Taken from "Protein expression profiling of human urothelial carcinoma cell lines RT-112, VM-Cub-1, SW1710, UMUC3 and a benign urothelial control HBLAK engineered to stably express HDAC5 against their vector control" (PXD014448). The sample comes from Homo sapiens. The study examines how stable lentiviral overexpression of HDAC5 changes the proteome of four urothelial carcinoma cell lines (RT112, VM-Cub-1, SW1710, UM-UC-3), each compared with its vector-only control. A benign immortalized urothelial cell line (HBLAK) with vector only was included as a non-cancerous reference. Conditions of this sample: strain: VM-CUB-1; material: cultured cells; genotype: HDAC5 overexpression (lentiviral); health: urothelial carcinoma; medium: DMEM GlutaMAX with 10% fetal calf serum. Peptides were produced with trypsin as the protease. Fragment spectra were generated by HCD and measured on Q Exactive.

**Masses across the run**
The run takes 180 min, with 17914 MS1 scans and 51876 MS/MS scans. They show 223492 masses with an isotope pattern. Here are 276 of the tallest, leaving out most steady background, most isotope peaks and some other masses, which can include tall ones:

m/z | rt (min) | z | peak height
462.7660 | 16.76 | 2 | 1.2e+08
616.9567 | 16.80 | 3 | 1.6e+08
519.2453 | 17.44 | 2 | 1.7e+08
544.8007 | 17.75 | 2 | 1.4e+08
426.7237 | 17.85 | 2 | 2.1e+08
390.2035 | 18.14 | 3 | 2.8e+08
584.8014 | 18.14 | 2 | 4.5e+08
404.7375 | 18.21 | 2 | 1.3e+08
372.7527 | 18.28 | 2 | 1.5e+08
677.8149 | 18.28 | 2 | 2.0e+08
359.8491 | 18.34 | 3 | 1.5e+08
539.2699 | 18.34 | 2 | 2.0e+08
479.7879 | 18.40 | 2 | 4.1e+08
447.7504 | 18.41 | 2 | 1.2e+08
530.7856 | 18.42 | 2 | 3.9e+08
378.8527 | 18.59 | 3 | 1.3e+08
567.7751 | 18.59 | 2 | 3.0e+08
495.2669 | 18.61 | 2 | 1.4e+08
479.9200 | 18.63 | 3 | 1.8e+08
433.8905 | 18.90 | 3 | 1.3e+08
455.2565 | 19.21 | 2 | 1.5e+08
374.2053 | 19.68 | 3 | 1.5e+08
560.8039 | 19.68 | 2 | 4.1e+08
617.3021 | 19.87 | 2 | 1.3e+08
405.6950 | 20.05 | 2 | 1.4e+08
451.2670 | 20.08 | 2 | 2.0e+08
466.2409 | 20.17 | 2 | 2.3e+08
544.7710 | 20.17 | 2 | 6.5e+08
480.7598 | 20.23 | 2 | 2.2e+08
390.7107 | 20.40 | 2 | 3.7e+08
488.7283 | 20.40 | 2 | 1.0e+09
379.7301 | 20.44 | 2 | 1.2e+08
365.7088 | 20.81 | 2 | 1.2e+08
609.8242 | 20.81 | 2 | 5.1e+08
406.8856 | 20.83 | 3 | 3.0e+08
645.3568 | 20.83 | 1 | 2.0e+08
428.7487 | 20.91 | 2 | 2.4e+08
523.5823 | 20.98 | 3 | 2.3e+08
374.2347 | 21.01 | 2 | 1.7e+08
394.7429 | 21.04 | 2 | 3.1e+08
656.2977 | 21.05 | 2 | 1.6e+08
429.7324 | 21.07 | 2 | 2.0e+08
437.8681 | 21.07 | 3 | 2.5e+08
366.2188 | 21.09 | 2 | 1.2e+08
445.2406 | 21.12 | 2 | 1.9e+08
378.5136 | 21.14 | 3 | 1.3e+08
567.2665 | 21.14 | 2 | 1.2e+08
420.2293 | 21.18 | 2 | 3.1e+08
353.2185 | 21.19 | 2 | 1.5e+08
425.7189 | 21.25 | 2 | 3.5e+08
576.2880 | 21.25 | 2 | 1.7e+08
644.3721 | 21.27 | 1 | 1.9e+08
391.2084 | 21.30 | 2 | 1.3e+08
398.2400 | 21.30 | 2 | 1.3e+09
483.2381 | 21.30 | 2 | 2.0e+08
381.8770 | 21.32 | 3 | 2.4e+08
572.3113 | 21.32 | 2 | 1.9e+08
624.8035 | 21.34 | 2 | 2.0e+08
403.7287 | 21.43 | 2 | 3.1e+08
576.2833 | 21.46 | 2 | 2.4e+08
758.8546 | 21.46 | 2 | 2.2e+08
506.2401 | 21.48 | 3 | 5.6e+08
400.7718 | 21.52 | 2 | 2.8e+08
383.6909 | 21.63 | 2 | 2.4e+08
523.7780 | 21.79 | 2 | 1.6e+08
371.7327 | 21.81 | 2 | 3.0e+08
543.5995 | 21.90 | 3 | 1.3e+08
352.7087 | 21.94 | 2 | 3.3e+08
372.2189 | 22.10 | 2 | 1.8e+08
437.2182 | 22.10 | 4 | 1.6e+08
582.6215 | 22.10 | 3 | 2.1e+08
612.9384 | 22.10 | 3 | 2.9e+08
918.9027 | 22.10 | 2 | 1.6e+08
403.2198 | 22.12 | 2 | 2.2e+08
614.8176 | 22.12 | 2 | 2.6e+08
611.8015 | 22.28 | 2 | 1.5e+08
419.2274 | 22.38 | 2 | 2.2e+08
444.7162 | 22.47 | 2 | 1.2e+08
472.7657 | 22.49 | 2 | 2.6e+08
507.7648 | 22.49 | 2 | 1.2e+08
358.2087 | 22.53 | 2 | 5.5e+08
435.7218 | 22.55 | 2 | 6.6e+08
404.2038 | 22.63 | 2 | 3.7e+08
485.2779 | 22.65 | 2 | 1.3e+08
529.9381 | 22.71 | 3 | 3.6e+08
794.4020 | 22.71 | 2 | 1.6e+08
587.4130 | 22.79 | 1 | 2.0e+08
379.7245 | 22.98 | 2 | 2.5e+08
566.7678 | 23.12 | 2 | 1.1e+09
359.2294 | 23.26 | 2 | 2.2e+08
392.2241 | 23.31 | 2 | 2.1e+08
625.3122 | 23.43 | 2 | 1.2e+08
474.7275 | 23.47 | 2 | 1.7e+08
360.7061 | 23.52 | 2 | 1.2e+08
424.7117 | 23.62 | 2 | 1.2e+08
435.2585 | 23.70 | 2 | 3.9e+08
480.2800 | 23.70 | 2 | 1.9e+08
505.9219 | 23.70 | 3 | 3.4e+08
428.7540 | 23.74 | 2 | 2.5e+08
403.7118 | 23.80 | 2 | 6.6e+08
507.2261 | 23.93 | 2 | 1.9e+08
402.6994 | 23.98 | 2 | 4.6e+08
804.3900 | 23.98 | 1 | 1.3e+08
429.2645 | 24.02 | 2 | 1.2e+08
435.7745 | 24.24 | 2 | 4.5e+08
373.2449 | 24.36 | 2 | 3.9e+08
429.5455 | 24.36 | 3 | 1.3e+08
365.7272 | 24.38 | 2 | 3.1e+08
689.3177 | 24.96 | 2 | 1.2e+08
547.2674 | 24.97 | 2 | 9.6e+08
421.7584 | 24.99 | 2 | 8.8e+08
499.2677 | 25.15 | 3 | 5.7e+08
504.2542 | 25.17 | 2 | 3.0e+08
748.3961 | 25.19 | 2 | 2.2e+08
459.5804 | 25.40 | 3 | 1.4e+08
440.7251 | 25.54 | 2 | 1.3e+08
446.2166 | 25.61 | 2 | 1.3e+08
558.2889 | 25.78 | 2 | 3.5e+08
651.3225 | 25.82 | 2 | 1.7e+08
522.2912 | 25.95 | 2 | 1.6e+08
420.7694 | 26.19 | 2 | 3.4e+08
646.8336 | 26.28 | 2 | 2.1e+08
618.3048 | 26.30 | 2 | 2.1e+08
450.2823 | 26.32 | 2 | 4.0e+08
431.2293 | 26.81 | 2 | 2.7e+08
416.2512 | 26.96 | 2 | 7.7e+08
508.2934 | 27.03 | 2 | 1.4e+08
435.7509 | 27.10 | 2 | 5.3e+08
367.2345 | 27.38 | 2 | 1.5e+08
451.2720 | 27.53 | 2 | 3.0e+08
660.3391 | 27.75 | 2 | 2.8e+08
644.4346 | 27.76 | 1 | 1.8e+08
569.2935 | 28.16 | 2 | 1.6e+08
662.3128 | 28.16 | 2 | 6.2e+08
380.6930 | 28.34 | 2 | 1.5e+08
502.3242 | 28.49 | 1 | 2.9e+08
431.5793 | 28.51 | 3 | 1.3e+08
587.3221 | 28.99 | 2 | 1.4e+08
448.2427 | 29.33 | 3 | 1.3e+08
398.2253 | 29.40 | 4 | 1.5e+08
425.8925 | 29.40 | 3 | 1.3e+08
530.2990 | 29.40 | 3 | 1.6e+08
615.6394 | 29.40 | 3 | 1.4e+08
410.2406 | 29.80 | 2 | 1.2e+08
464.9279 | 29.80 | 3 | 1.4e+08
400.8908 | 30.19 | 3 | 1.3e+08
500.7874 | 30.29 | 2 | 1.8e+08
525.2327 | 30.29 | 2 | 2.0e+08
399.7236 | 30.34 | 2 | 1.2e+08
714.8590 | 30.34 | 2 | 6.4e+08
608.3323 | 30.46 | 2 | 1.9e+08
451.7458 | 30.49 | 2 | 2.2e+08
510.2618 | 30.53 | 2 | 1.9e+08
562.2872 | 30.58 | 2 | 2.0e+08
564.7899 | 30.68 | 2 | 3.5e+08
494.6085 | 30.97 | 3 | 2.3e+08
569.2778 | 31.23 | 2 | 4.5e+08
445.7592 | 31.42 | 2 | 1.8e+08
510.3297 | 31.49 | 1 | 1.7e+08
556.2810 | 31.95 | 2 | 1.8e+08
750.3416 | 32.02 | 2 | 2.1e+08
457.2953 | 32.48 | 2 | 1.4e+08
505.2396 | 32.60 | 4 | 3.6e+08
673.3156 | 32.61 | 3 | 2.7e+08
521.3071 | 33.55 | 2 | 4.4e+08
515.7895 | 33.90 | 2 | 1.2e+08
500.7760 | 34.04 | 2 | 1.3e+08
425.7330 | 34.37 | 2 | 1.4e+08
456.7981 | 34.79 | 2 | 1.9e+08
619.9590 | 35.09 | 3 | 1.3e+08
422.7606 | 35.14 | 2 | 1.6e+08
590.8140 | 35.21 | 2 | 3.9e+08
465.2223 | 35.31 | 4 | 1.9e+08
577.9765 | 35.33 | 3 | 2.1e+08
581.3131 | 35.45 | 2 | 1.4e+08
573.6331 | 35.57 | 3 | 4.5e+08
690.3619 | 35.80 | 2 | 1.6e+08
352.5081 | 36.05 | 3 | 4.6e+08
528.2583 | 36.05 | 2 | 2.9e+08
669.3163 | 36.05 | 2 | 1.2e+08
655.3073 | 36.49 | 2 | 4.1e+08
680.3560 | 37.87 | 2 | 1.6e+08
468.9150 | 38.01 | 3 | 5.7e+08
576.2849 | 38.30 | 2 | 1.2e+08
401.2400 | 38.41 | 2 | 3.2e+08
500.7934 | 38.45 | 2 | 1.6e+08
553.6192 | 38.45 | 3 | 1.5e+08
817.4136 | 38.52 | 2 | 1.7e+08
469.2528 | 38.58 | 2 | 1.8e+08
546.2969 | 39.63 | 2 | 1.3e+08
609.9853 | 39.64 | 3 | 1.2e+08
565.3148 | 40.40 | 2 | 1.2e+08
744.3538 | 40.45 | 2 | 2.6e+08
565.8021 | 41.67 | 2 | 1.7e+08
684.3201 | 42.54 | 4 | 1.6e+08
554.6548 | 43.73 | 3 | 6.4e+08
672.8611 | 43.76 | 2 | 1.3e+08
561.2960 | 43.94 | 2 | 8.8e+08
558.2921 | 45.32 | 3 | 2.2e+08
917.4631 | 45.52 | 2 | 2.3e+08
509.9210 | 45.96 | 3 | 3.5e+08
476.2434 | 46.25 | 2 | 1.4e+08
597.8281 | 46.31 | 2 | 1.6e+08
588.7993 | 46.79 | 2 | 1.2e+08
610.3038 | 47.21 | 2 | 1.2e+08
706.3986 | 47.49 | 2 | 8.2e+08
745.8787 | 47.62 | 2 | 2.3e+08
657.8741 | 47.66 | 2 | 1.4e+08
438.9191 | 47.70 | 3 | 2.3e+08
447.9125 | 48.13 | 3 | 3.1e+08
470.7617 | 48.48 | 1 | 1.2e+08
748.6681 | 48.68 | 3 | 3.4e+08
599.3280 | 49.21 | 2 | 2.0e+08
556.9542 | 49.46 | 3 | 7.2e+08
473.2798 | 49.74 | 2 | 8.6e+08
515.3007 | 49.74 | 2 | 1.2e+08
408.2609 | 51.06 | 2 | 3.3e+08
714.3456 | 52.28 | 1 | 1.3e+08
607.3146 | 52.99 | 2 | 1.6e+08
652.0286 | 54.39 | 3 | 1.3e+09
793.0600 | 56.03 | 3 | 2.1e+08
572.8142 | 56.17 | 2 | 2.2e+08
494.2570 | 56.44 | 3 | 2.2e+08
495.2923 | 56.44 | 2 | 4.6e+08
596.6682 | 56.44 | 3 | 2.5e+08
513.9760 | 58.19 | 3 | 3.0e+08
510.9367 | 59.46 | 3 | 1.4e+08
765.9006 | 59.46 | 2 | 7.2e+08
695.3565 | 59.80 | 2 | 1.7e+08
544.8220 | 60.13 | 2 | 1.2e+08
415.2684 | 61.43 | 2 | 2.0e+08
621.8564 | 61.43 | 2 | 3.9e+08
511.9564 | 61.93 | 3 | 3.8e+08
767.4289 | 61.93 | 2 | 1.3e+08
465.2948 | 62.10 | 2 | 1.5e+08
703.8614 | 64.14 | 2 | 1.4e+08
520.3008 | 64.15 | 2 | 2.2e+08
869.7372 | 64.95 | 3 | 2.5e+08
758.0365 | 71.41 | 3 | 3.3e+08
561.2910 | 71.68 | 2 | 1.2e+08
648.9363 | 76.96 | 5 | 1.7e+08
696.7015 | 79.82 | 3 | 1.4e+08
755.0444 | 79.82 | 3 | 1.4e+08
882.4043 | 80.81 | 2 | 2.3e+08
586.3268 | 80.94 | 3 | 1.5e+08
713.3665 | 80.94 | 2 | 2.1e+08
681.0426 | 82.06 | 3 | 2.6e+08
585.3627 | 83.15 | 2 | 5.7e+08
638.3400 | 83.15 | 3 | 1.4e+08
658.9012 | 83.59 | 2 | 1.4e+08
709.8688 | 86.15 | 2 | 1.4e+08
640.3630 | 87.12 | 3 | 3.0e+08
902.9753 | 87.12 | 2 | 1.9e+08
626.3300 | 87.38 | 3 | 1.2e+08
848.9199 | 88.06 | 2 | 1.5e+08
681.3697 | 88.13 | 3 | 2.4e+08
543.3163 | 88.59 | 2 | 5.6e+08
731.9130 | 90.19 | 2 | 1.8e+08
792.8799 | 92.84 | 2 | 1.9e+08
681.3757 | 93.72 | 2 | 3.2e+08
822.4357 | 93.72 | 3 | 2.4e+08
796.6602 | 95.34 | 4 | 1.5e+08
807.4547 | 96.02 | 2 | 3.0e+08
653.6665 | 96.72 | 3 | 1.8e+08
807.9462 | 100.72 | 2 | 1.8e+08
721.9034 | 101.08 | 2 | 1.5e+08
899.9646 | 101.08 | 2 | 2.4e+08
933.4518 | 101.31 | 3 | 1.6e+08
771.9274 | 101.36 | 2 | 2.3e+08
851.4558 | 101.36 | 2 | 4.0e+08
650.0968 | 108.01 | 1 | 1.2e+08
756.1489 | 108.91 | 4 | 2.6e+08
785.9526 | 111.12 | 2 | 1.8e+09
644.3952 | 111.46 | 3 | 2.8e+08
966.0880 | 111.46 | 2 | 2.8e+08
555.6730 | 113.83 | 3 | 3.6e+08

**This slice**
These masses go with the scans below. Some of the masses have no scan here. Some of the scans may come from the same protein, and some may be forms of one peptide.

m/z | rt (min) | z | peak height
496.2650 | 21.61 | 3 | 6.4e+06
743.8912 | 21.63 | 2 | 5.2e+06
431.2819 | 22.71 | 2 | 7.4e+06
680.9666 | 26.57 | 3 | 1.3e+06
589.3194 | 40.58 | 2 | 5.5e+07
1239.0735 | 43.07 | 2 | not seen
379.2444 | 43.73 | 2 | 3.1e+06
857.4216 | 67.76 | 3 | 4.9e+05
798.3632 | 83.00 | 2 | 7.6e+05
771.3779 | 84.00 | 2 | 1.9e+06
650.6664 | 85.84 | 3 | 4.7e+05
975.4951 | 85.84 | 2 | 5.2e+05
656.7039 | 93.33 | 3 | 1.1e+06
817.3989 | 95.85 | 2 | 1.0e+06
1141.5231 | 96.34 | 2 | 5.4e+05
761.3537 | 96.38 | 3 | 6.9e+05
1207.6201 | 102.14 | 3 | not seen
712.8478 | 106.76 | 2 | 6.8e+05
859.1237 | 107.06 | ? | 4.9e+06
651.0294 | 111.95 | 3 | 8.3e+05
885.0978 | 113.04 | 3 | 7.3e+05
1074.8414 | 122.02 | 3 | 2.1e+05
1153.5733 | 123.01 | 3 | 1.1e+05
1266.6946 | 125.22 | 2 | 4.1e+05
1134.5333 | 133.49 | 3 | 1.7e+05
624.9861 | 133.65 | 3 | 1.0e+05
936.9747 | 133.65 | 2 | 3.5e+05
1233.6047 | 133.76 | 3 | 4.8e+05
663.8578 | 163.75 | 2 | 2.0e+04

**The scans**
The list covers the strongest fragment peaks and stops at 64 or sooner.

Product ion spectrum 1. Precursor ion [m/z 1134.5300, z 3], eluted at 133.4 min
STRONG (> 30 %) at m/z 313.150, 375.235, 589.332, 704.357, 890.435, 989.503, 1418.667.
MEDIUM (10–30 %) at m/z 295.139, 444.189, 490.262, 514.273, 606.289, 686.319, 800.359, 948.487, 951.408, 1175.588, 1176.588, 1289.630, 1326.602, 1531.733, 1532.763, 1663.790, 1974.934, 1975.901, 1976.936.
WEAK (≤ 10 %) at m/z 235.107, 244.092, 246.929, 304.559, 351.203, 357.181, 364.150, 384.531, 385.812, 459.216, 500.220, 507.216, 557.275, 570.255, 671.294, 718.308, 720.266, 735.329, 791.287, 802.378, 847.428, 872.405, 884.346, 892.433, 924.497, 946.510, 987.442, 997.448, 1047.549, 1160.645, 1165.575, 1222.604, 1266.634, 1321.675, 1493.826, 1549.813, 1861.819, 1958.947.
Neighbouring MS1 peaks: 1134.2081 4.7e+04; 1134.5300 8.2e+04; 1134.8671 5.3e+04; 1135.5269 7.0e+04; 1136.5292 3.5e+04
Peptide call: FSGTNVETDFVEVPSQMLENWVWDVDSLR at M+2
Reliability: 95%
Labelled peaks: 890.435 (y7) | 989.503 (y8) | 375.235 (y3) | 313.150 (internal PSQ) | 1418.667 (y11) | 704.357 (y6) | 589.332 (y5) | 490.262 (y4) | 1289.630 (y10) | 295.139 (internal PSQ-H2O) | 1176.588 (y9 13C) | 606.289 (b6) | 1974.934 (y16) | 1175.588 (y9) | 686.319 (internal PSQMLE) | 951.408 (b9) | 444.189 (internal PSQM) | 244.092 (internal EN) | 507.216 (b5) | 735.329 (b7) | 557.275 (internal PSQML) | 235.107 (b2) | 364.150 (internal TDF) | 718.308 (b7-NH3)

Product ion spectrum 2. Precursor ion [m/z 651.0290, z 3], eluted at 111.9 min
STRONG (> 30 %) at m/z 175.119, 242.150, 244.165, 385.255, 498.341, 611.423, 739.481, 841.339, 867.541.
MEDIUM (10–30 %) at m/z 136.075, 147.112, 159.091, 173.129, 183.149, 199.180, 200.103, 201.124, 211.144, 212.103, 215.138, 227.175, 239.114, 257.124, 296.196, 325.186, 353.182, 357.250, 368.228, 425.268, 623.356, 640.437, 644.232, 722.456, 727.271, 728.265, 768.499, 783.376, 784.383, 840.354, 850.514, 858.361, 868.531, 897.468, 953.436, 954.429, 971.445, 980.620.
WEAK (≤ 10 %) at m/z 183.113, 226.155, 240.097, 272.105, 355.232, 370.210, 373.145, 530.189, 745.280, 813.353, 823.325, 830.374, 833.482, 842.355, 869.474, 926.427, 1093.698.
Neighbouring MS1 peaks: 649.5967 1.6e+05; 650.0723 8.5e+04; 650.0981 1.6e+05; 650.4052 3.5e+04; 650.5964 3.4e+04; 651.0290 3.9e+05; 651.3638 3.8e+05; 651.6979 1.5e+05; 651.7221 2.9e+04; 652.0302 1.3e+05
Peptide call: C[+39.9949]KEENTIILQQLLPLR
Reliability: 75%
Labelled peaks: 385.255 (y3) | 611.423 (y5) | 498.341 (y4) | 739.481 (y6) | 175.119 (y1) | 242.150 (internal LQ) | 867.541 (y7) | 841.339 (b7-NH3) | 850.514 (y7-NH3) | 971.445 (b8) | 368.228 (y3-NH3) | 199.180 (internal II-CO) | 980.620 (y8) | 858.361 (b7) | 954.429 (b8-NH3) | 840.354 (b7-H2O) | 722.456 (y6-NH3) | 727.271 (b6-H2O) | 953.436 (b8-H2O) | 211.144 (internal LP) | 257.124 (internal QQ) | 728.265 (b6-NH3) | 644.232 (b5) | 227.175 (internal II) | 183.149 (internal LP-CO) | 215.138 (internal TI) | 745.280 (b6) | 272.105 (b2) | 1093.698 (y9) | 370.210 (internal LQQ) | 373.145 (b6^2+) | 830.374 (a7) | 355.232 (internal ILQ) | 530.189 (b4)

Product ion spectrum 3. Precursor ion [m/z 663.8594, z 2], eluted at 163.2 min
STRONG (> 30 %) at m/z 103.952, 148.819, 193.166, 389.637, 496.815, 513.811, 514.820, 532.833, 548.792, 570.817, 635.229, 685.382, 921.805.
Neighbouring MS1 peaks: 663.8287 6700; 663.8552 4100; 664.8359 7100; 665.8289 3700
Peptide call: APRC[+57.0215]RELPAQK at M+1
Reliability: 60%
Labelled peaks: 685.382 (y6)

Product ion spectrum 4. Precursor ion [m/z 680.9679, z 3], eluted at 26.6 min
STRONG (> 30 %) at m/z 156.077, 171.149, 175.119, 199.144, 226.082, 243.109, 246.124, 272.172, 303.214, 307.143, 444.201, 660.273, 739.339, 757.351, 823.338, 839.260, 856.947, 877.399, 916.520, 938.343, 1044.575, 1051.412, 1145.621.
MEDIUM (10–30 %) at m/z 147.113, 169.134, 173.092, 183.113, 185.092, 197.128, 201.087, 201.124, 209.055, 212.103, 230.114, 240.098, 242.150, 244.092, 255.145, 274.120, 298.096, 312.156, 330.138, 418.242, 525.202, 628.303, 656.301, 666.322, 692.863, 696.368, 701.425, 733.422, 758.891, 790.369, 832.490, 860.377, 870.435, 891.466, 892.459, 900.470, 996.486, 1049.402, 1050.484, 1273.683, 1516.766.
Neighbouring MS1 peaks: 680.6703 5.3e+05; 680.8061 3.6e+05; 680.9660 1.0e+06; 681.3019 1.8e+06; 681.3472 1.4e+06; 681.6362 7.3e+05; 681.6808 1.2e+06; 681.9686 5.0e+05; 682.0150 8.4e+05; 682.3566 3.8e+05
Peptide call: C[+39.9949]GQEEHDVLLSNEEDRK
Reliability: 70%
Labelled peaks: 303.214 (y2) | 1051.412 (b9) | 877.399 (y7) | 839.260 (b7) | 147.113 (y1) | 790.369 (y6) | 418.242 (y3) | 860.377 (y7-NH3)

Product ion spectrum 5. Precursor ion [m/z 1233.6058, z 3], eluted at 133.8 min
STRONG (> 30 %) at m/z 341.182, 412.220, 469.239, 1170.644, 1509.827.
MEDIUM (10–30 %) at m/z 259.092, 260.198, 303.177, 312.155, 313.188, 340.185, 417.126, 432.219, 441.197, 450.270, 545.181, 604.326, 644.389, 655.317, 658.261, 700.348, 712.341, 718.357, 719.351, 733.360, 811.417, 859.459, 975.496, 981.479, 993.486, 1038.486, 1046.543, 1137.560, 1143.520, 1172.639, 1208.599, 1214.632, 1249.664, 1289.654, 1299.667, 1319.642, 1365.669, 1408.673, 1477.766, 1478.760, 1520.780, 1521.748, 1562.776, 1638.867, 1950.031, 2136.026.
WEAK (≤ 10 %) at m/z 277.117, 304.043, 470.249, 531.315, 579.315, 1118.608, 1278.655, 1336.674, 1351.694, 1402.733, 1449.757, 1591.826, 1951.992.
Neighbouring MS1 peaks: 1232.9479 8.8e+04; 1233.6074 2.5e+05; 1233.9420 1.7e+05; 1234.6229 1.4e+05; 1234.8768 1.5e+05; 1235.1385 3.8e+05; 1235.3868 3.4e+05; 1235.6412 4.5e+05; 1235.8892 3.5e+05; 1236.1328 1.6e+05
Peptide call: YWGTPIPLWVSDDFEEVVC[+57.0215]IGSVAELEELSGAK at M+3
Reliability: 90%
Labelled peaks: 1289.654 (y13) | 718.357 (b6) | 1046.543 (y10) | 1562.776 (y15) | 975.496 (y9) | 733.360 (y7) | 1214.632 (y12-H2O) | 604.326 (y6) | 700.348 (b6-H2O) | 1402.733 (y14)

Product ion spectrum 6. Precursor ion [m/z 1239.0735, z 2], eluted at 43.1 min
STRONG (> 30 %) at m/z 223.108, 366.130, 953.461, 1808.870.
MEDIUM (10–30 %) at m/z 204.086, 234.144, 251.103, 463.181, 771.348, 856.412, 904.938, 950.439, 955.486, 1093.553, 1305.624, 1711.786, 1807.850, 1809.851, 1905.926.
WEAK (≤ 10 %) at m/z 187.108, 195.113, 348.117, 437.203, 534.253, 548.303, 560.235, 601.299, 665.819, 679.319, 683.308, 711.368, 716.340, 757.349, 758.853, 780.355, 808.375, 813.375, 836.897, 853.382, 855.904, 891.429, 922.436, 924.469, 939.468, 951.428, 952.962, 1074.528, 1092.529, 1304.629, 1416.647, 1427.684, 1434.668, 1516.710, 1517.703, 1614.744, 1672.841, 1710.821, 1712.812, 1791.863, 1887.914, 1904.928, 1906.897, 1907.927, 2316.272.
Peptide call: GPEVTSQ[+0.9840]GVQTSSPAC[+57.0215]KQEKDDK
Reliability: 50%
Labelled peaks: 856.412 (b9) | 1305.624 (y11) | 922.436 (b18^2+) | 1906.897 (y17) | 1427.684 (b15) | 757.349 (b8)

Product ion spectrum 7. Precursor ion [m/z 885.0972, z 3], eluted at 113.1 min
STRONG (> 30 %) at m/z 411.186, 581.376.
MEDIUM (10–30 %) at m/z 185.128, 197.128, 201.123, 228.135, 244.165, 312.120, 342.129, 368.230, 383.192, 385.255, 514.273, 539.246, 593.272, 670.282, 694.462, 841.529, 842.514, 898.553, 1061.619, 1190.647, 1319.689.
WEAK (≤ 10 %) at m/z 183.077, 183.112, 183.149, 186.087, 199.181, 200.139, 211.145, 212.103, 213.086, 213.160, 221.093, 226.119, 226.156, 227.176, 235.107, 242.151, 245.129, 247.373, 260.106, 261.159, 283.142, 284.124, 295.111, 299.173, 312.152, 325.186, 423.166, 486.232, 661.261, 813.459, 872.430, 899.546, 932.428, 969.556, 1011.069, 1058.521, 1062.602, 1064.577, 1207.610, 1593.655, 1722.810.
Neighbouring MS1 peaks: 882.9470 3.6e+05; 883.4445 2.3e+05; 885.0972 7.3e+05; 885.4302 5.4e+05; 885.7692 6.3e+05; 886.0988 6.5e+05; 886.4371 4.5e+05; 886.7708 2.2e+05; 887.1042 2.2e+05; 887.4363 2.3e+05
Peptide call: [-17.0265]-QAEVQMYVC[+57.0215]NKEEYGFLPVPLR
Reliability: 99%
Labelled peaks: 581.376 (y5) | 411.186 (b4) | 385.255 (y3) | 670.282 (b6) | 898.553 (y8) | 694.462 (y6) | 312.120 (b3) | 539.246 (b5) | 228.135 (internal VQ) | 1061.619 (y9) | 368.230 (y3-NH3) | 383.192 (a4) | 1319.689 (y11) | 1190.647 (y10) | 197.128 (internal PV) | 841.529 (y7) | 211.145 (internal LP) | 183.149 (internal LP-CO) | 932.428 (b8) | 260.106 (internal QM) | 200.139 (internal VQ-CO) | 423.166 (internal QMY) | 183.077 (b2) | 221.093 (internal YG) | 284.124 (a3) | 295.111 (internal MY) | 261.159 (internal FL)

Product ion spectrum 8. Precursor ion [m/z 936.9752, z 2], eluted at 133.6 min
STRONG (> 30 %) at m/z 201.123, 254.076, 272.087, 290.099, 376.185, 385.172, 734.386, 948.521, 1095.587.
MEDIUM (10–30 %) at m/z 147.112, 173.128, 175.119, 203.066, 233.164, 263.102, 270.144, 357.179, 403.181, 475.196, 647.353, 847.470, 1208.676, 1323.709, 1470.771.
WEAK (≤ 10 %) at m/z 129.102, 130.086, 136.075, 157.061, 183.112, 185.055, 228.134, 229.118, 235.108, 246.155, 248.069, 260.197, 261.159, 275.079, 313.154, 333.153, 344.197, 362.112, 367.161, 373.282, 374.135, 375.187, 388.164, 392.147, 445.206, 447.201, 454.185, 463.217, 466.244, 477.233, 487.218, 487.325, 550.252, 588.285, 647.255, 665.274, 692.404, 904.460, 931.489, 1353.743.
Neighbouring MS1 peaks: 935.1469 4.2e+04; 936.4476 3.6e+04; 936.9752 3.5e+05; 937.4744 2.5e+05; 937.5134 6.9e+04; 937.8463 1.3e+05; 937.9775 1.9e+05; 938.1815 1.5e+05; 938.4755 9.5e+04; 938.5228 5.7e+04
Peptide call: DSSLFDIFTLSC[+57.0215]NLLK
Reliability: 99%
Labelled peaks: 272.087 (b3-H2O) | 1095.587 (y9) | 734.386 (y6) | 385.172 (b4-H2O) | 376.185 (internal LFD) | 948.521 (y8) | 201.123 (internal SL) | 290.099 (b3) | 475.196 (internal LSC[+57.0215]N) | 1323.709 (y11) | 647.353 (y5) | 847.470 (y7) | 1470.771 (y12) | 263.102 (internal FD) | 233.164 (internal LF-CO) | 403.181 (b4) | 147.112 (y1) | 173.128 (internal SL-CO) | 1208.676 (y10) | 203.066 (b2) | 487.325 (y4) | 228.134 (internal NL) | 665.274 (b6) | 261.159 (internal LF) | 550.252 (b5) | 129.102 (y1-H2O) | 463.217 (internal SLFD) | 466.244 (y8-NH3^2+) | 362.112 (internal SC[+57.0215]N) | 260.197 (y2) | 275.079 (internal C[+57.0215]N) | 229.118 (internal DI) | 248.069 (internal SC[+57.0215]) | 477.233 (internal DIFT) | 185.055 (b2-H2O) | 373.282 (y3) | 931.489 (y8-NH3) | 375.187 (a4) | 183.112 (internal SL-H2O) | 130.086 (y1-NH3) | 235.108 (internal FD-CO) | 388.164 (internal C[+57.0215]NL)

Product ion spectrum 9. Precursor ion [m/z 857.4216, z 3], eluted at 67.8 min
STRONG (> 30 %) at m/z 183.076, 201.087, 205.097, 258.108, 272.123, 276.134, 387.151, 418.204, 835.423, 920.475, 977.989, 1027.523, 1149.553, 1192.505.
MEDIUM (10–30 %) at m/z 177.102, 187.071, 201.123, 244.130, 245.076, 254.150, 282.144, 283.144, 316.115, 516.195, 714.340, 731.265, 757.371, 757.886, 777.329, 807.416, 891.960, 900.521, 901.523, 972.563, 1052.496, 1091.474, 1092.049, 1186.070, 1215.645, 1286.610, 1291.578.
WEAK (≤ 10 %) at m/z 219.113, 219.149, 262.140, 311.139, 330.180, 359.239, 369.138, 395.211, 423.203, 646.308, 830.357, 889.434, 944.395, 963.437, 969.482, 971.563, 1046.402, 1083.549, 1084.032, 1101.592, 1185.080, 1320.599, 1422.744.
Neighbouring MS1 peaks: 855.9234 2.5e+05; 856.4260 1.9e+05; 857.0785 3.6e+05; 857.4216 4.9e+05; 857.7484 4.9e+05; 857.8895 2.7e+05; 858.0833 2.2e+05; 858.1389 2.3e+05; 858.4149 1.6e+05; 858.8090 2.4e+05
Peptide call: LQYTEHQQLEGWRWNRPGDR at M+1
Reliability: 30%
Labelled peaks: 835.423 (b13^2+) | 757.371 (b12^2+)

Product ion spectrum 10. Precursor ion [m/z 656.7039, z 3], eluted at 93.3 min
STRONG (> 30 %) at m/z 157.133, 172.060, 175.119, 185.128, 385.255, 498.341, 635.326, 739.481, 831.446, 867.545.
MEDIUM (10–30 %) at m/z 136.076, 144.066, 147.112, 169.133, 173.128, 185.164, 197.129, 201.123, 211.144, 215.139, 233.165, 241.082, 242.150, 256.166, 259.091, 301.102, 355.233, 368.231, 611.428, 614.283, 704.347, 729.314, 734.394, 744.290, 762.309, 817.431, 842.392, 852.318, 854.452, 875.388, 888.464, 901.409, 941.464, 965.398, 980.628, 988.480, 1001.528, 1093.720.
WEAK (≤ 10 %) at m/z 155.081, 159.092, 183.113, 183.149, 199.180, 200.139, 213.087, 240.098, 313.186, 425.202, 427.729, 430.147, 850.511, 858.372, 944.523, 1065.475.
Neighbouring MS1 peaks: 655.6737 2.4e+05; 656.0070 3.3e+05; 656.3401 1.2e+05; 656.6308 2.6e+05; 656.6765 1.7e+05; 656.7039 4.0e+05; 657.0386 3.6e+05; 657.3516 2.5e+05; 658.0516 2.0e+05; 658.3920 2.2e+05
Peptide call: C[+57.0215]KEENTIILQQLLPLR
Reliability: 99%
Labelled peaks: 385.255 (y3) | 175.119 (y1) | 498.341 (y4) | 739.481 (y6) | 867.545 (y7) | 611.428 (y5) | 980.628 (y8) | 875.388 (b7) | 762.309 (b6) | 1093.720 (y9) | 368.231 (y3-NH3) | 355.233 (internal ILQ) | 988.480 (b8) | 744.290 (b6-H2O) | 850.511 (y7-NH3) | 858.372 (b7-NH3)

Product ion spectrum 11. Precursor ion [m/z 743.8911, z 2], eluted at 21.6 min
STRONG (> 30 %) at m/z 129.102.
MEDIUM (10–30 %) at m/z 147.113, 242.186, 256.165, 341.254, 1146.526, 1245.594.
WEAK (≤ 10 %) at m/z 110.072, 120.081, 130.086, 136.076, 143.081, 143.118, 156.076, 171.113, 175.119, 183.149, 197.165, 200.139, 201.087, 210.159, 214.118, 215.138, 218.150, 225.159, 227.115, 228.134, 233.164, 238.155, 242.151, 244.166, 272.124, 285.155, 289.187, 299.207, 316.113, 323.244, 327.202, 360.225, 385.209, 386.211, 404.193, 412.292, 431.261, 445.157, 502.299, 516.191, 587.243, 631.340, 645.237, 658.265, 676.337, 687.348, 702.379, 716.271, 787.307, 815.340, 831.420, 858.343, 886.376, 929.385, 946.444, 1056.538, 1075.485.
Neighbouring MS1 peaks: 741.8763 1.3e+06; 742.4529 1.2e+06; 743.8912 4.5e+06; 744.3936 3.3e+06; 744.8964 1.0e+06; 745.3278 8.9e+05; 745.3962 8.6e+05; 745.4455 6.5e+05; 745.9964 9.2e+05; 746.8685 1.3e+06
Peptide call: IKVAEDEAEAAAAAK
Reliability: 99%
Labelled peaks: 129.102 (y1-H2O) | 242.186 (b2) | 1146.526 (y12) | 1245.594 (y13) | 341.254 (b3) | 147.113 (y1) | 360.225 (y4) | 218.150 (y2) | 946.444 (y10) | 289.187 (y3) | 502.299 (y6) | 1075.485 (y11) | 687.348 (y14^2+) | 431.261 (y5) | 130.086 (y1-NH3) | 323.244 (b3-H2O) | 702.379 (y8) | 831.420 (y9) | 631.340 (y7) | 316.113 (internal AED) | 299.207 (internal KVA) | 225.159 (b2-NH3) | 200.139 (y2-H2O) | 445.157 (internal AEDE) | 272.124 (internal AEA) | 412.292 (b4) | 214.118 (internal AAA) | 285.155 (internal AAAA)

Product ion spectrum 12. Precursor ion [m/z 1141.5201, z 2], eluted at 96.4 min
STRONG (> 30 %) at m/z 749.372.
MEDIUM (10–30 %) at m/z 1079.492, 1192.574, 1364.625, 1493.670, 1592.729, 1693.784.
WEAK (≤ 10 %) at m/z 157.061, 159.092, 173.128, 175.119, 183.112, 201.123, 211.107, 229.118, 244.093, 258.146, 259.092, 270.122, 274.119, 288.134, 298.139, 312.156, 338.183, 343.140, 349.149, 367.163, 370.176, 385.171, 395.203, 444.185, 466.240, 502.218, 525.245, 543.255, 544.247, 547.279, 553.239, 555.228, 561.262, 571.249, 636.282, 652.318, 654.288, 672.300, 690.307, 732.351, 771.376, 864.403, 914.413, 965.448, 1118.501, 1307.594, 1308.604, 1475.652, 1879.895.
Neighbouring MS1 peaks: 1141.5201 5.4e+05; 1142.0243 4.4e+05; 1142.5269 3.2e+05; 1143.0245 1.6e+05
Peptide call: EVSSWTVEGDINTDPWAGYR
Reliability: 99%
Labelled peaks: 749.372 (y6) | 1493.670 (y13) | 1364.625 (y12) | 1192.574 (y10) | 1693.784 (y15) | 1079.492 (y9) | 1592.729 (y14) | 159.092 (Imm-W) | 201.123 (a2) | 395.203 (y3) | 175.119 (y1) | 466.240 (y4) | 385.171 (b4-H2O) | 229.118 (b2) | 672.300 (b6-H2O) | 864.403 (y7) | 732.351 (y6-NH3) | 965.448 (y8) | 571.249 (b5-H2O) | 1475.652 (y13-H2O) | 298.139 (b3-H2O) | 1308.604 (y11 13C) | 1307.594 (y11) | 211.107 (b2-H2O) | 274.119 (internal SW) | 652.318 (y5) | 270.122 (internal WT-H2O) | 690.307 (b6) | 338.183 (y2) | 771.376 (b7-H2O) | 288.134 (internal WT)

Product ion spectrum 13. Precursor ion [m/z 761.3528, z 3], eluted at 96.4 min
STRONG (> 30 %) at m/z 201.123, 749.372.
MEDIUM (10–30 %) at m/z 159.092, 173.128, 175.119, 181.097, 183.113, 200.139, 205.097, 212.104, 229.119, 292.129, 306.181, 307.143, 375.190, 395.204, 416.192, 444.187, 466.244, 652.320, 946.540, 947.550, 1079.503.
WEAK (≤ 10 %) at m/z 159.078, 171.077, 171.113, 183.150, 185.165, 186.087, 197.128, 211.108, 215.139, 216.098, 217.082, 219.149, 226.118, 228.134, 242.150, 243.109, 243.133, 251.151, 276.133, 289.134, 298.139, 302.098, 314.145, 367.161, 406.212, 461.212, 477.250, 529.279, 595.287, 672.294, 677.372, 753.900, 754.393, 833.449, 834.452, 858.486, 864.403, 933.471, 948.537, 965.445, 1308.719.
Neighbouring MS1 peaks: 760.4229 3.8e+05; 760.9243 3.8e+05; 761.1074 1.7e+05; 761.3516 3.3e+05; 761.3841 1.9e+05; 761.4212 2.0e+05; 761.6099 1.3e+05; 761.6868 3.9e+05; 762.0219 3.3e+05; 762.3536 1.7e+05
Same neutral mass as scan 12, at another charge and at about the same time. Shared peaks include scan 12's y1, y3, y4, y5, y6, y7, y8 and y9.
Peptide call: EVSSWTVEGDINTDPWAGYR
Reliability: 90%
Labelled peaks: 749.372 (y6) | 201.123 (a2) | 175.119 (y1) | 159.092 (Imm-W) | 395.204 (y3) | 466.244 (y4) | 200.139 (internal IN-CO) | 652.320 (y5) | 229.119 (b2) | 292.129 (internal AGY) | 375.190 (y6^2+) | 1079.503 (y9) | 864.403 (y7) | 302.098 (internal EGD) | 216.098 (internal NT) | 217.082 (internal TD) | 298.139 (b3-H2O) | 211.108 (b2-H2O) | 228.134 (internal IN) | 672.294 (b6-H2O) | 965.445 (y8)
Likely also present: FGANAILGVSLAVC[+57.0215]K/2 at m/z 760.42, with 205.097 (b2) | 276.133 (b3) | 307.143 (y2) | 406.212 (y3) | 461.212 (b5) | 477.250 (y4) | 946.540 (y9)

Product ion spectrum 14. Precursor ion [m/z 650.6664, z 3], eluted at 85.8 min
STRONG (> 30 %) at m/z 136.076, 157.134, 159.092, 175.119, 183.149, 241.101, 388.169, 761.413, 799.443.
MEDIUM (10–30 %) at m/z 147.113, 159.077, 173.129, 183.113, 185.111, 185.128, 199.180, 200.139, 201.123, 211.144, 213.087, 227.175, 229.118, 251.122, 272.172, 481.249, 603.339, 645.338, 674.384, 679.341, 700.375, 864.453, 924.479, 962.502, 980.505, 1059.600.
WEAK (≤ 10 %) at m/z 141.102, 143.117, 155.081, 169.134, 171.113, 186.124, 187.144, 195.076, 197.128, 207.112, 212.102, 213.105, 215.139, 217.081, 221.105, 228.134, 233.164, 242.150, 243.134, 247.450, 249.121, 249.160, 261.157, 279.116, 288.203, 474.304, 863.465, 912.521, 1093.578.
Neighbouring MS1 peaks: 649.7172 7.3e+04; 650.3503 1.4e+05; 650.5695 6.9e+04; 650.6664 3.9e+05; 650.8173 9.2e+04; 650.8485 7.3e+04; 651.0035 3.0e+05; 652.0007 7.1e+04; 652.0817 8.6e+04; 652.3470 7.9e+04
Peptide call: ALTDPIQGTEYSAESLVR
Reliability: 90%
Labelled peaks: 136.076 (Imm-Y) | 175.119 (y1) | 157.134 (a2) | 761.413 (y7) | 185.128 (b2) | 924.479 (y8) | 674.384 (y6) | 474.304 (y4)

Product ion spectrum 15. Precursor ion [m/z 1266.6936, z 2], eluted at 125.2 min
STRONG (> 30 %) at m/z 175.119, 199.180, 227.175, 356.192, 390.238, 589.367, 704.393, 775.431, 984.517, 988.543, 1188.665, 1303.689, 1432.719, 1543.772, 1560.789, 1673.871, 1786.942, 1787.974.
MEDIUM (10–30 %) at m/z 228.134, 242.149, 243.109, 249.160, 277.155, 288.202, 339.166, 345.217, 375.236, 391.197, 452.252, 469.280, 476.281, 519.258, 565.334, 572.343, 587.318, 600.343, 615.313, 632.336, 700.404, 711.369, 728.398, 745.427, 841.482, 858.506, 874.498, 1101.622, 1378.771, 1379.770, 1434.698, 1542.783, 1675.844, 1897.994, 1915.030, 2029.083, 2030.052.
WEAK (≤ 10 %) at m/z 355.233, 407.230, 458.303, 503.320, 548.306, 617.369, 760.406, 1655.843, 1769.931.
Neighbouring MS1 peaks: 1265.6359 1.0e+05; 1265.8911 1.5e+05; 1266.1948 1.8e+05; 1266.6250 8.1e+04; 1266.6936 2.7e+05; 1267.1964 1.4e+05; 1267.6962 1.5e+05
Peptide call: no confident match

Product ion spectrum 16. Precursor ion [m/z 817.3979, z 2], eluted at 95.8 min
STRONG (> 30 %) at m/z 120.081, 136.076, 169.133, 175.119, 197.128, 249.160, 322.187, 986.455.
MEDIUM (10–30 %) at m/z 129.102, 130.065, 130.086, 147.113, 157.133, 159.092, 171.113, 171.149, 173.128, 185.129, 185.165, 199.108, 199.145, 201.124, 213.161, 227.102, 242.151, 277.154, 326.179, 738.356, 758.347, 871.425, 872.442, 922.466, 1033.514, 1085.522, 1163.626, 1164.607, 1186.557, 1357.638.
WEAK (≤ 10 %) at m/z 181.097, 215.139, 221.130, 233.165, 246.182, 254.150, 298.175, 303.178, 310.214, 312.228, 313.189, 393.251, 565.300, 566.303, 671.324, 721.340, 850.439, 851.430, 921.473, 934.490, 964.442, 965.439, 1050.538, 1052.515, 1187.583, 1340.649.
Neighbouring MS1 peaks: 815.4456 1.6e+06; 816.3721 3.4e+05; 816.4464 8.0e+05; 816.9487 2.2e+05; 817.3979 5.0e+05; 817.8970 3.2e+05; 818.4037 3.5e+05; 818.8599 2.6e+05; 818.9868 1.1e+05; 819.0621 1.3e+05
Peptide call: YLGNTVDLSSFDFR
Reliability: 99%
Labelled peaks: 136.076 (Imm-Y) | 322.187 (y2) | 120.081 (Imm-F) | 249.160 (a2) | 175.119 (y1) | 986.455 (y8) | 871.425 (y7) | 1357.638 (y12) | 758.347 (y6) | 277.154 (b2) | 201.124 (internal TV) | 173.128 (internal TV-CO) | 171.113 (internal LG) | 1085.522 (y9)

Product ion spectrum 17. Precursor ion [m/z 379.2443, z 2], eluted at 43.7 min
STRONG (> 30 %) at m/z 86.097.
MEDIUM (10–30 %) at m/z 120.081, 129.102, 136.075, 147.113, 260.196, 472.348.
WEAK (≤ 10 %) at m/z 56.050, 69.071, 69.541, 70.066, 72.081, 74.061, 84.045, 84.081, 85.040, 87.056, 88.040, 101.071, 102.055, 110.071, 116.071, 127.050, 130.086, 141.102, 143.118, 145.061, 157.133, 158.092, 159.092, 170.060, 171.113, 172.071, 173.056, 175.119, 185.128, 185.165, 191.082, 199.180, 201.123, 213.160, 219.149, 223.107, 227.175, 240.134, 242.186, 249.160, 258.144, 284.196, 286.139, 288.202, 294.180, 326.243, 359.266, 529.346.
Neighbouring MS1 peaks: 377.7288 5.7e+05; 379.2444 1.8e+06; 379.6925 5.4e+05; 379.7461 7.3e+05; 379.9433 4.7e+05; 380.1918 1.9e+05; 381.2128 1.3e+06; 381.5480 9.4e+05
Peptide call: DGIIVLK
Reliability: 99%
Labelled peaks: 86.097 (Imm-L/I) | 147.113 (y1) | 260.196 (y2) | 129.102 (y1-H2O) | 472.348 (y4) | 72.081 (Imm-V) | 213.160 (internal IV) | 84.081 (Imm-K-NH3) | 88.040 (a1) | 185.165 (internal IV-CO) | 359.266 (y3) | 130.086 (y1-NH3) | 143.118 (internal GI-CO) | 145.061 (a2) | 199.180 (internal II-CO) | 286.139 (b3) | 173.056 (b2) | 258.144 (a3) | 242.186 (y2-H2O) | 227.175 (internal II) | 326.243 (internal IIV) | 284.196 (internal GII) | 171.113 (internal GI)

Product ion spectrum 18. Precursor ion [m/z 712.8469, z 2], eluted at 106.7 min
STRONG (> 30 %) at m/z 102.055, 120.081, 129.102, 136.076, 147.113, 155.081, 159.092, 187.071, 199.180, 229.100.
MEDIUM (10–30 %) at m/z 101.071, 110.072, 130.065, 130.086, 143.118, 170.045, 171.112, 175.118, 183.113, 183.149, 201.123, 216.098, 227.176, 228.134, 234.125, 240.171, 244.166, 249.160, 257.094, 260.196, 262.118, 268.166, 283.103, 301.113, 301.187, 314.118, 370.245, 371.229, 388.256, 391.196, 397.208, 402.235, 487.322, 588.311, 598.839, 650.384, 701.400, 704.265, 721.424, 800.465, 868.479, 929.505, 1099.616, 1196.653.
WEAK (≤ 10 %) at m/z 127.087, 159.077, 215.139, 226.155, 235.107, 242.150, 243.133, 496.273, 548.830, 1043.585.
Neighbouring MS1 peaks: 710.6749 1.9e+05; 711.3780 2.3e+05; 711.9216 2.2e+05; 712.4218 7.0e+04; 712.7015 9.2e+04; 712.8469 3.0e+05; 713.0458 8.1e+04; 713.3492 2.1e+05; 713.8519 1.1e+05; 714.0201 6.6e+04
Peptide call: unassigned

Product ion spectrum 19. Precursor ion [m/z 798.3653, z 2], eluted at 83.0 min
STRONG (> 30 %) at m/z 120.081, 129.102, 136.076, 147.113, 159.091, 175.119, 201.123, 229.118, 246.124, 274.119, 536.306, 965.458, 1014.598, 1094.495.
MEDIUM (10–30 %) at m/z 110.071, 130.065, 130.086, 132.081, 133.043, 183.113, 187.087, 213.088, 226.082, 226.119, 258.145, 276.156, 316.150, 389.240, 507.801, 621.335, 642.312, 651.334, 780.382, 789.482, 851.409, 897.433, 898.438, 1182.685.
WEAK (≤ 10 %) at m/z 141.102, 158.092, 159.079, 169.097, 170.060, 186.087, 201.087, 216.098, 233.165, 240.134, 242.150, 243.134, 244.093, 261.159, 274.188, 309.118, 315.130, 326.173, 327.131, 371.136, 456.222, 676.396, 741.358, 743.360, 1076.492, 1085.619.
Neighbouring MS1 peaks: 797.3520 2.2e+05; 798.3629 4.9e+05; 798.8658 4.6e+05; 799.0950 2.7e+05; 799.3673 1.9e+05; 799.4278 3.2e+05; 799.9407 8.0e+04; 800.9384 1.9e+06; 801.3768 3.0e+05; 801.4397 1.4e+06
Peptide call: IDSWENAEDFLEK
Reliability: 99%
Labelled peaks: 159.091 (Imm-W) | 229.118 (b2) | 120.081 (Imm-F) | 147.113 (y1) | 1094.495 (y9) | 129.102 (y1-H2O) | 246.124 (internal SW-CO) | 201.123 (a2) | 965.458 (y8) | 274.119 (internal SW) | 536.306 (y4) | 389.240 (y3) | 651.334 (y5) | 316.150 (b3) | 780.382 (y6) | 130.086 (y1-NH3) | 851.409 (y7) | 276.156 (y2) | 226.082 (internal EN-H2O) | 258.145 (y2-H2O) | 216.098 (internal EN-CO) | 244.093 (internal EN) | 186.087 (internal NA) | 1076.492 (y9-H2O) | 261.159 (internal FL) | 158.092 (internal NA-CO) | 243.134 (internal LE) | 233.165 (internal FL-CO) | 315.130 (internal ENA) | 201.087 (internal AE)

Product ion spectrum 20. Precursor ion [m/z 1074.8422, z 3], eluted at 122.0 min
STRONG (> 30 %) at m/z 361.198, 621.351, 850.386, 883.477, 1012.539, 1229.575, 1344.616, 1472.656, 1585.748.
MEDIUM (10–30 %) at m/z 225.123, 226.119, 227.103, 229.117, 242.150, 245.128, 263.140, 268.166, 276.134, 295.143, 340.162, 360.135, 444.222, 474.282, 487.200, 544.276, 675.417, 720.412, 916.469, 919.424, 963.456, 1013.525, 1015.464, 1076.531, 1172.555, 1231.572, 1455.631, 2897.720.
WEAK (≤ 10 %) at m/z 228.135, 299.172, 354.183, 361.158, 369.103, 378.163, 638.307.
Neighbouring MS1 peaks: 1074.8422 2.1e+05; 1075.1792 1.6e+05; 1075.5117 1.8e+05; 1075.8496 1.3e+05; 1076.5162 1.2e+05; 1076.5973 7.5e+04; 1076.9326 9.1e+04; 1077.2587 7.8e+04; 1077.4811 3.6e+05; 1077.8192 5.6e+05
Peptide call: ITFEC[+57.0215]AQISGSPAFQLQDGC[+57.0215]EYVFIWR
Reliability: 99%
Labelled peaks: 621.351 (y4) | 1344.616 (y10) | 361.198 (y2) | 1229.575 (y9) | 1472.656 (y11) | 883.477 (y6) | 1585.748 (y12) | 1012.539 (y7) | 850.386 (b7) | 963.456 (b8) | 474.282 (y3) | 1455.631 (y11-NH3) | 242.150 (internal QI) | 720.412 (y5) | 1172.555 (y8) | 360.135 (internal C[+57.0215]AQ) | 444.222 (internal PAFQ) | 276.134 (internal FQ) | 263.140 (internal YV) | 378.163 (internal TFE)

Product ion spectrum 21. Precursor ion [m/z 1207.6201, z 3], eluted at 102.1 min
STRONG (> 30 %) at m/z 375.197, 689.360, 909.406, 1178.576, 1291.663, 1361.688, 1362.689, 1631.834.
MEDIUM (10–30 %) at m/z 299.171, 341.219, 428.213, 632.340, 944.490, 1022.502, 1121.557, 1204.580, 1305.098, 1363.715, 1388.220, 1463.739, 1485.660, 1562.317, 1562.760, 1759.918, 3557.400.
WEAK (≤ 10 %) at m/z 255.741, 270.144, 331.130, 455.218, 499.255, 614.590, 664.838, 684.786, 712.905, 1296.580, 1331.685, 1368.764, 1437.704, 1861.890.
Peptide call: ANLEAFTVDKDITLTNDKPATAIGVIGNFTDAER
Reliability: 90%
Labelled peaks: 1631.834 (y16) | 1178.576 (y11) | 375.197 (y3) | 1362.689 (y13) | 909.406 (y8) | 1291.663 (y12) | 1463.739 (y14) | 299.171 (b3) | 1022.502 (y9) | 1759.918 (y17) | 428.213 (b4) | 1388.220 (y26^2+) | 1121.557 (y10) | 1204.580 (b11) | 341.219 (internal AIGV) | 1861.890 (b17) | 499.255 (b5) | 270.144 (internal PAT)

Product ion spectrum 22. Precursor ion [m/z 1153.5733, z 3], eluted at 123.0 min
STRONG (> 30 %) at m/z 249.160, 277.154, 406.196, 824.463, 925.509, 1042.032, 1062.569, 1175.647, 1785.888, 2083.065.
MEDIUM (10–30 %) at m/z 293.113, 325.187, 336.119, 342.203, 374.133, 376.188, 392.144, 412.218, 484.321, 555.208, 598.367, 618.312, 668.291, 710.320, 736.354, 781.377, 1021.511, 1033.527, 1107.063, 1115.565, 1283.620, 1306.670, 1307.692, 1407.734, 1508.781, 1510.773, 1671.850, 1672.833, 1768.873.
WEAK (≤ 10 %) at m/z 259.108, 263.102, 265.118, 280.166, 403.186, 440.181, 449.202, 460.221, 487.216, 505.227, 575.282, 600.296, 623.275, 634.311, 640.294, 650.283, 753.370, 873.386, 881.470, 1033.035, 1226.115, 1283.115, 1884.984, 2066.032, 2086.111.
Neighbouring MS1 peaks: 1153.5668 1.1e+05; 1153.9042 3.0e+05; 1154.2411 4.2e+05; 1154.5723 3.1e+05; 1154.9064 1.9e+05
Peptide call: LYEFDLIDGYFPTVNYTTMIHTPENPVIR
Reliability: 99%
Labelled peaks: 824.463 (y7) | 1062.569 (y9) | 249.160 (a2) | 925.509 (y8) | 277.154 (b2) | 1042.032 (y18^2+) | 2083.065 (y18) | 1785.888 (y15) | 1175.647 (y10) | 406.196 (b3) | 1508.781 (y13) | 668.291 (b5) | 392.144 (internal EFD) | 293.113 (internal YE) | 1407.734 (y12) | 376.188 (internal FDL) | 1671.850 (y14) | 1115.565 (y19^2+) | 336.119 (internal DGY) | 484.321 (y4) | 1033.527 (y18-NH3^2+) | 781.377 (b6) | 598.367 (y5) | 374.133 (internal EFD-H2O) | 555.208 (internal YEFD) | 342.203 (internal DLI) | 412.218 (internal PTVN) | 1107.063 (y19-NH3^2+) | 1283.620 (y22^2+ 13C) | 1768.873 (y15-NH3) | 449.202 (internal IDGY) | 1283.115 (y22^2+) | 505.227 (internal EFDL) | 2066.032 (y18-NH3) | 650.283 (b5-H2O) | 265.118 (internal YT) | 640.294 (a5) | 575.282 (internal PTVNY) | 1033.035 (y18-H2O^2+) | 440.181 (internal YEF) | 263.102 (internal FD)

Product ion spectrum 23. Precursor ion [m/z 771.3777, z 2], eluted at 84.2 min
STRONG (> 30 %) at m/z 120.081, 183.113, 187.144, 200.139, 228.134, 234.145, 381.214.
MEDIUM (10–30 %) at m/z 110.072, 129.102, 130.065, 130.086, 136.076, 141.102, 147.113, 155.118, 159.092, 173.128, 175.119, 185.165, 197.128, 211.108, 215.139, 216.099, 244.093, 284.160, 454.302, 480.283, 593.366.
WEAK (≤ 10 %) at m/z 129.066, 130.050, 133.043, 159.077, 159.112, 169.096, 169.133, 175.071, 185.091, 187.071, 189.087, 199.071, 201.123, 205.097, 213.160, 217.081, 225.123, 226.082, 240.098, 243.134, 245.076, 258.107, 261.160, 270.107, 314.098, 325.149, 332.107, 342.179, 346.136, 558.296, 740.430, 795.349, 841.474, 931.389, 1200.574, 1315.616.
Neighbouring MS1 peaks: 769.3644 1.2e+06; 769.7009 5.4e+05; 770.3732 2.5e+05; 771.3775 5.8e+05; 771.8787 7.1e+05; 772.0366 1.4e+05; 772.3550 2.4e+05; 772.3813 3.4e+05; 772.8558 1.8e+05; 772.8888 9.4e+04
Peptide call: NLNEDDTFLVFSK
Reliability: 99%
Labelled peaks: 200.139 (a2) | 120.081 (Imm-F) | 228.134 (b2) | 381.214 (y3) | 234.145 (y2) | 147.113 (y1) | 129.102 (y1-H2O) | 130.086 (y1-NH3) | 185.165 (internal LV-CO) | 480.283 (y4) | 216.099 (internal NE-CO) | 244.093 (internal NE) | 211.108 (b2-NH3) | 593.366 (y5) | 199.071 (internal DT-H2O) | 217.081 (internal DT) | 314.098 (internal DDT-H2O) | 189.087 (internal DT-CO) | 931.389 (b8-H2O) | 213.160 (internal LV) | 740.430 (y6) | 841.474 (y7) | 226.082 (internal NE-H2O) | 325.149 (b3-NH3) | 342.179 (b3) | 1200.574 (y10) | 245.076 (internal ED) | 261.160 (internal FL) | 332.107 (internal DDT)

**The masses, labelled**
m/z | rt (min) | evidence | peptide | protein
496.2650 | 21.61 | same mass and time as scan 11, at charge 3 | IKVAEDEAEAAAAAK | SLC3A2
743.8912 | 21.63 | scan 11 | IKVAEDEAEAAAAAK | SLC3A2
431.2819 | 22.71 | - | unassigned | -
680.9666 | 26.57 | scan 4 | C[+39.9949]GQEEHDVLLSNEEDRK (uncertain) | TES, if the peptide is right
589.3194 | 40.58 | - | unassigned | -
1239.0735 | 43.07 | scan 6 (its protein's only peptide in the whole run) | GPEVTSQ[+0.9840]GVQTSSPAC[+57.0215]KQEKDDK (uncertain) | ATXN2, if the peptide is right (rests on one peptide)
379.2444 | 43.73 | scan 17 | DGIIVLK | IGF2R
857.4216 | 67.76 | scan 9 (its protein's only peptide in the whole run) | LQYTEHQQLEGWRWNRPGDR at M+1 (only a guess) | TFCP2, if the peptide is right (rests on one peptide)
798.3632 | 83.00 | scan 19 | IDSWENAEDFLEK | GNL2
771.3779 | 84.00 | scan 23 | NLNEDDTFLVFSK | NLN
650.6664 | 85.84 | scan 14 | ALTDPIQGTEYSAESLVR | MALT1
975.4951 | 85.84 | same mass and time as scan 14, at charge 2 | ALTDPIQGTEYSAESLVR | MALT1
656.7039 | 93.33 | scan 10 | C[+57.0215]KEENTIILQQLLPLR | NLN
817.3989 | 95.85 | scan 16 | YLGNTVDLSSFDFR | MBD2
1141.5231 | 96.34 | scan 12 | EVSSWTVEGDINTDPWAGYR | METAP1
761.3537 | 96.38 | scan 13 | EVSSWTVEGDINTDPWAGYR | METAP1
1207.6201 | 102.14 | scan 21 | ANLEAFTVDKDITLTNDKPATAIGVIGNFTDAER | KIF5B
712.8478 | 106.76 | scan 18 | unassigned | -
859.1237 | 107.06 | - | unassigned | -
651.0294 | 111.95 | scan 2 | C[+39.9949]KEENTIILQQLLPLR (uncertain) | NLN, if the peptide is right
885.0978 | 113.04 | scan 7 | [-17.0265]-QAEVQMYVC[+57.0215]NKEEYGFLPVPLR | COLGALT1
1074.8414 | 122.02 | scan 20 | ITFEC[+57.0215]AQISGSPAFQLQDGC[+57.0215]EYVFIWR | IGF2R
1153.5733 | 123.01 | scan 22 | LYEFDLIDGYFPTVNYTTMIHTPENPVIR | CYP51A1
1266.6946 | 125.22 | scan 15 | unassigned | -
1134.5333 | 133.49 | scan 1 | FSGTNVETDFVEVPSQMLENWVWDVDSLR at M+2 | NLN
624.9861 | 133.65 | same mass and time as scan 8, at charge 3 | DSSLFDIFTLSC[+57.0215]NLLK | XPO7
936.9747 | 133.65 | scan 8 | DSSLFDIFTLSC[+57.0215]NLLK | XPO7
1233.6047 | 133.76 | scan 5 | YWGTPIPLWVSDDFEEVVC[+57.0215]IGSVAELEELSGAK at M+3 | IARS1
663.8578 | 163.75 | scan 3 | APRC[+57.0215]RELPAQK at M+1 (uncertain) | SLC3A2, if the peptide is right

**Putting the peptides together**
- Scans 1, 10 and 23: 3 peptides of Neurolysin, mitochondrial (NLN, Q9BYT8). These scans cover residues 205-217, 272-287 and 515-543 of its 704 residues. Scan 2 may belong here too.
- Scans 17 and 20: 2 peptides of Cation-independent mannose-6-phosphate receptor (IGF2R, P11717). These scans cover residues 1186-1212 and 1448-1454 of its 2491 residues.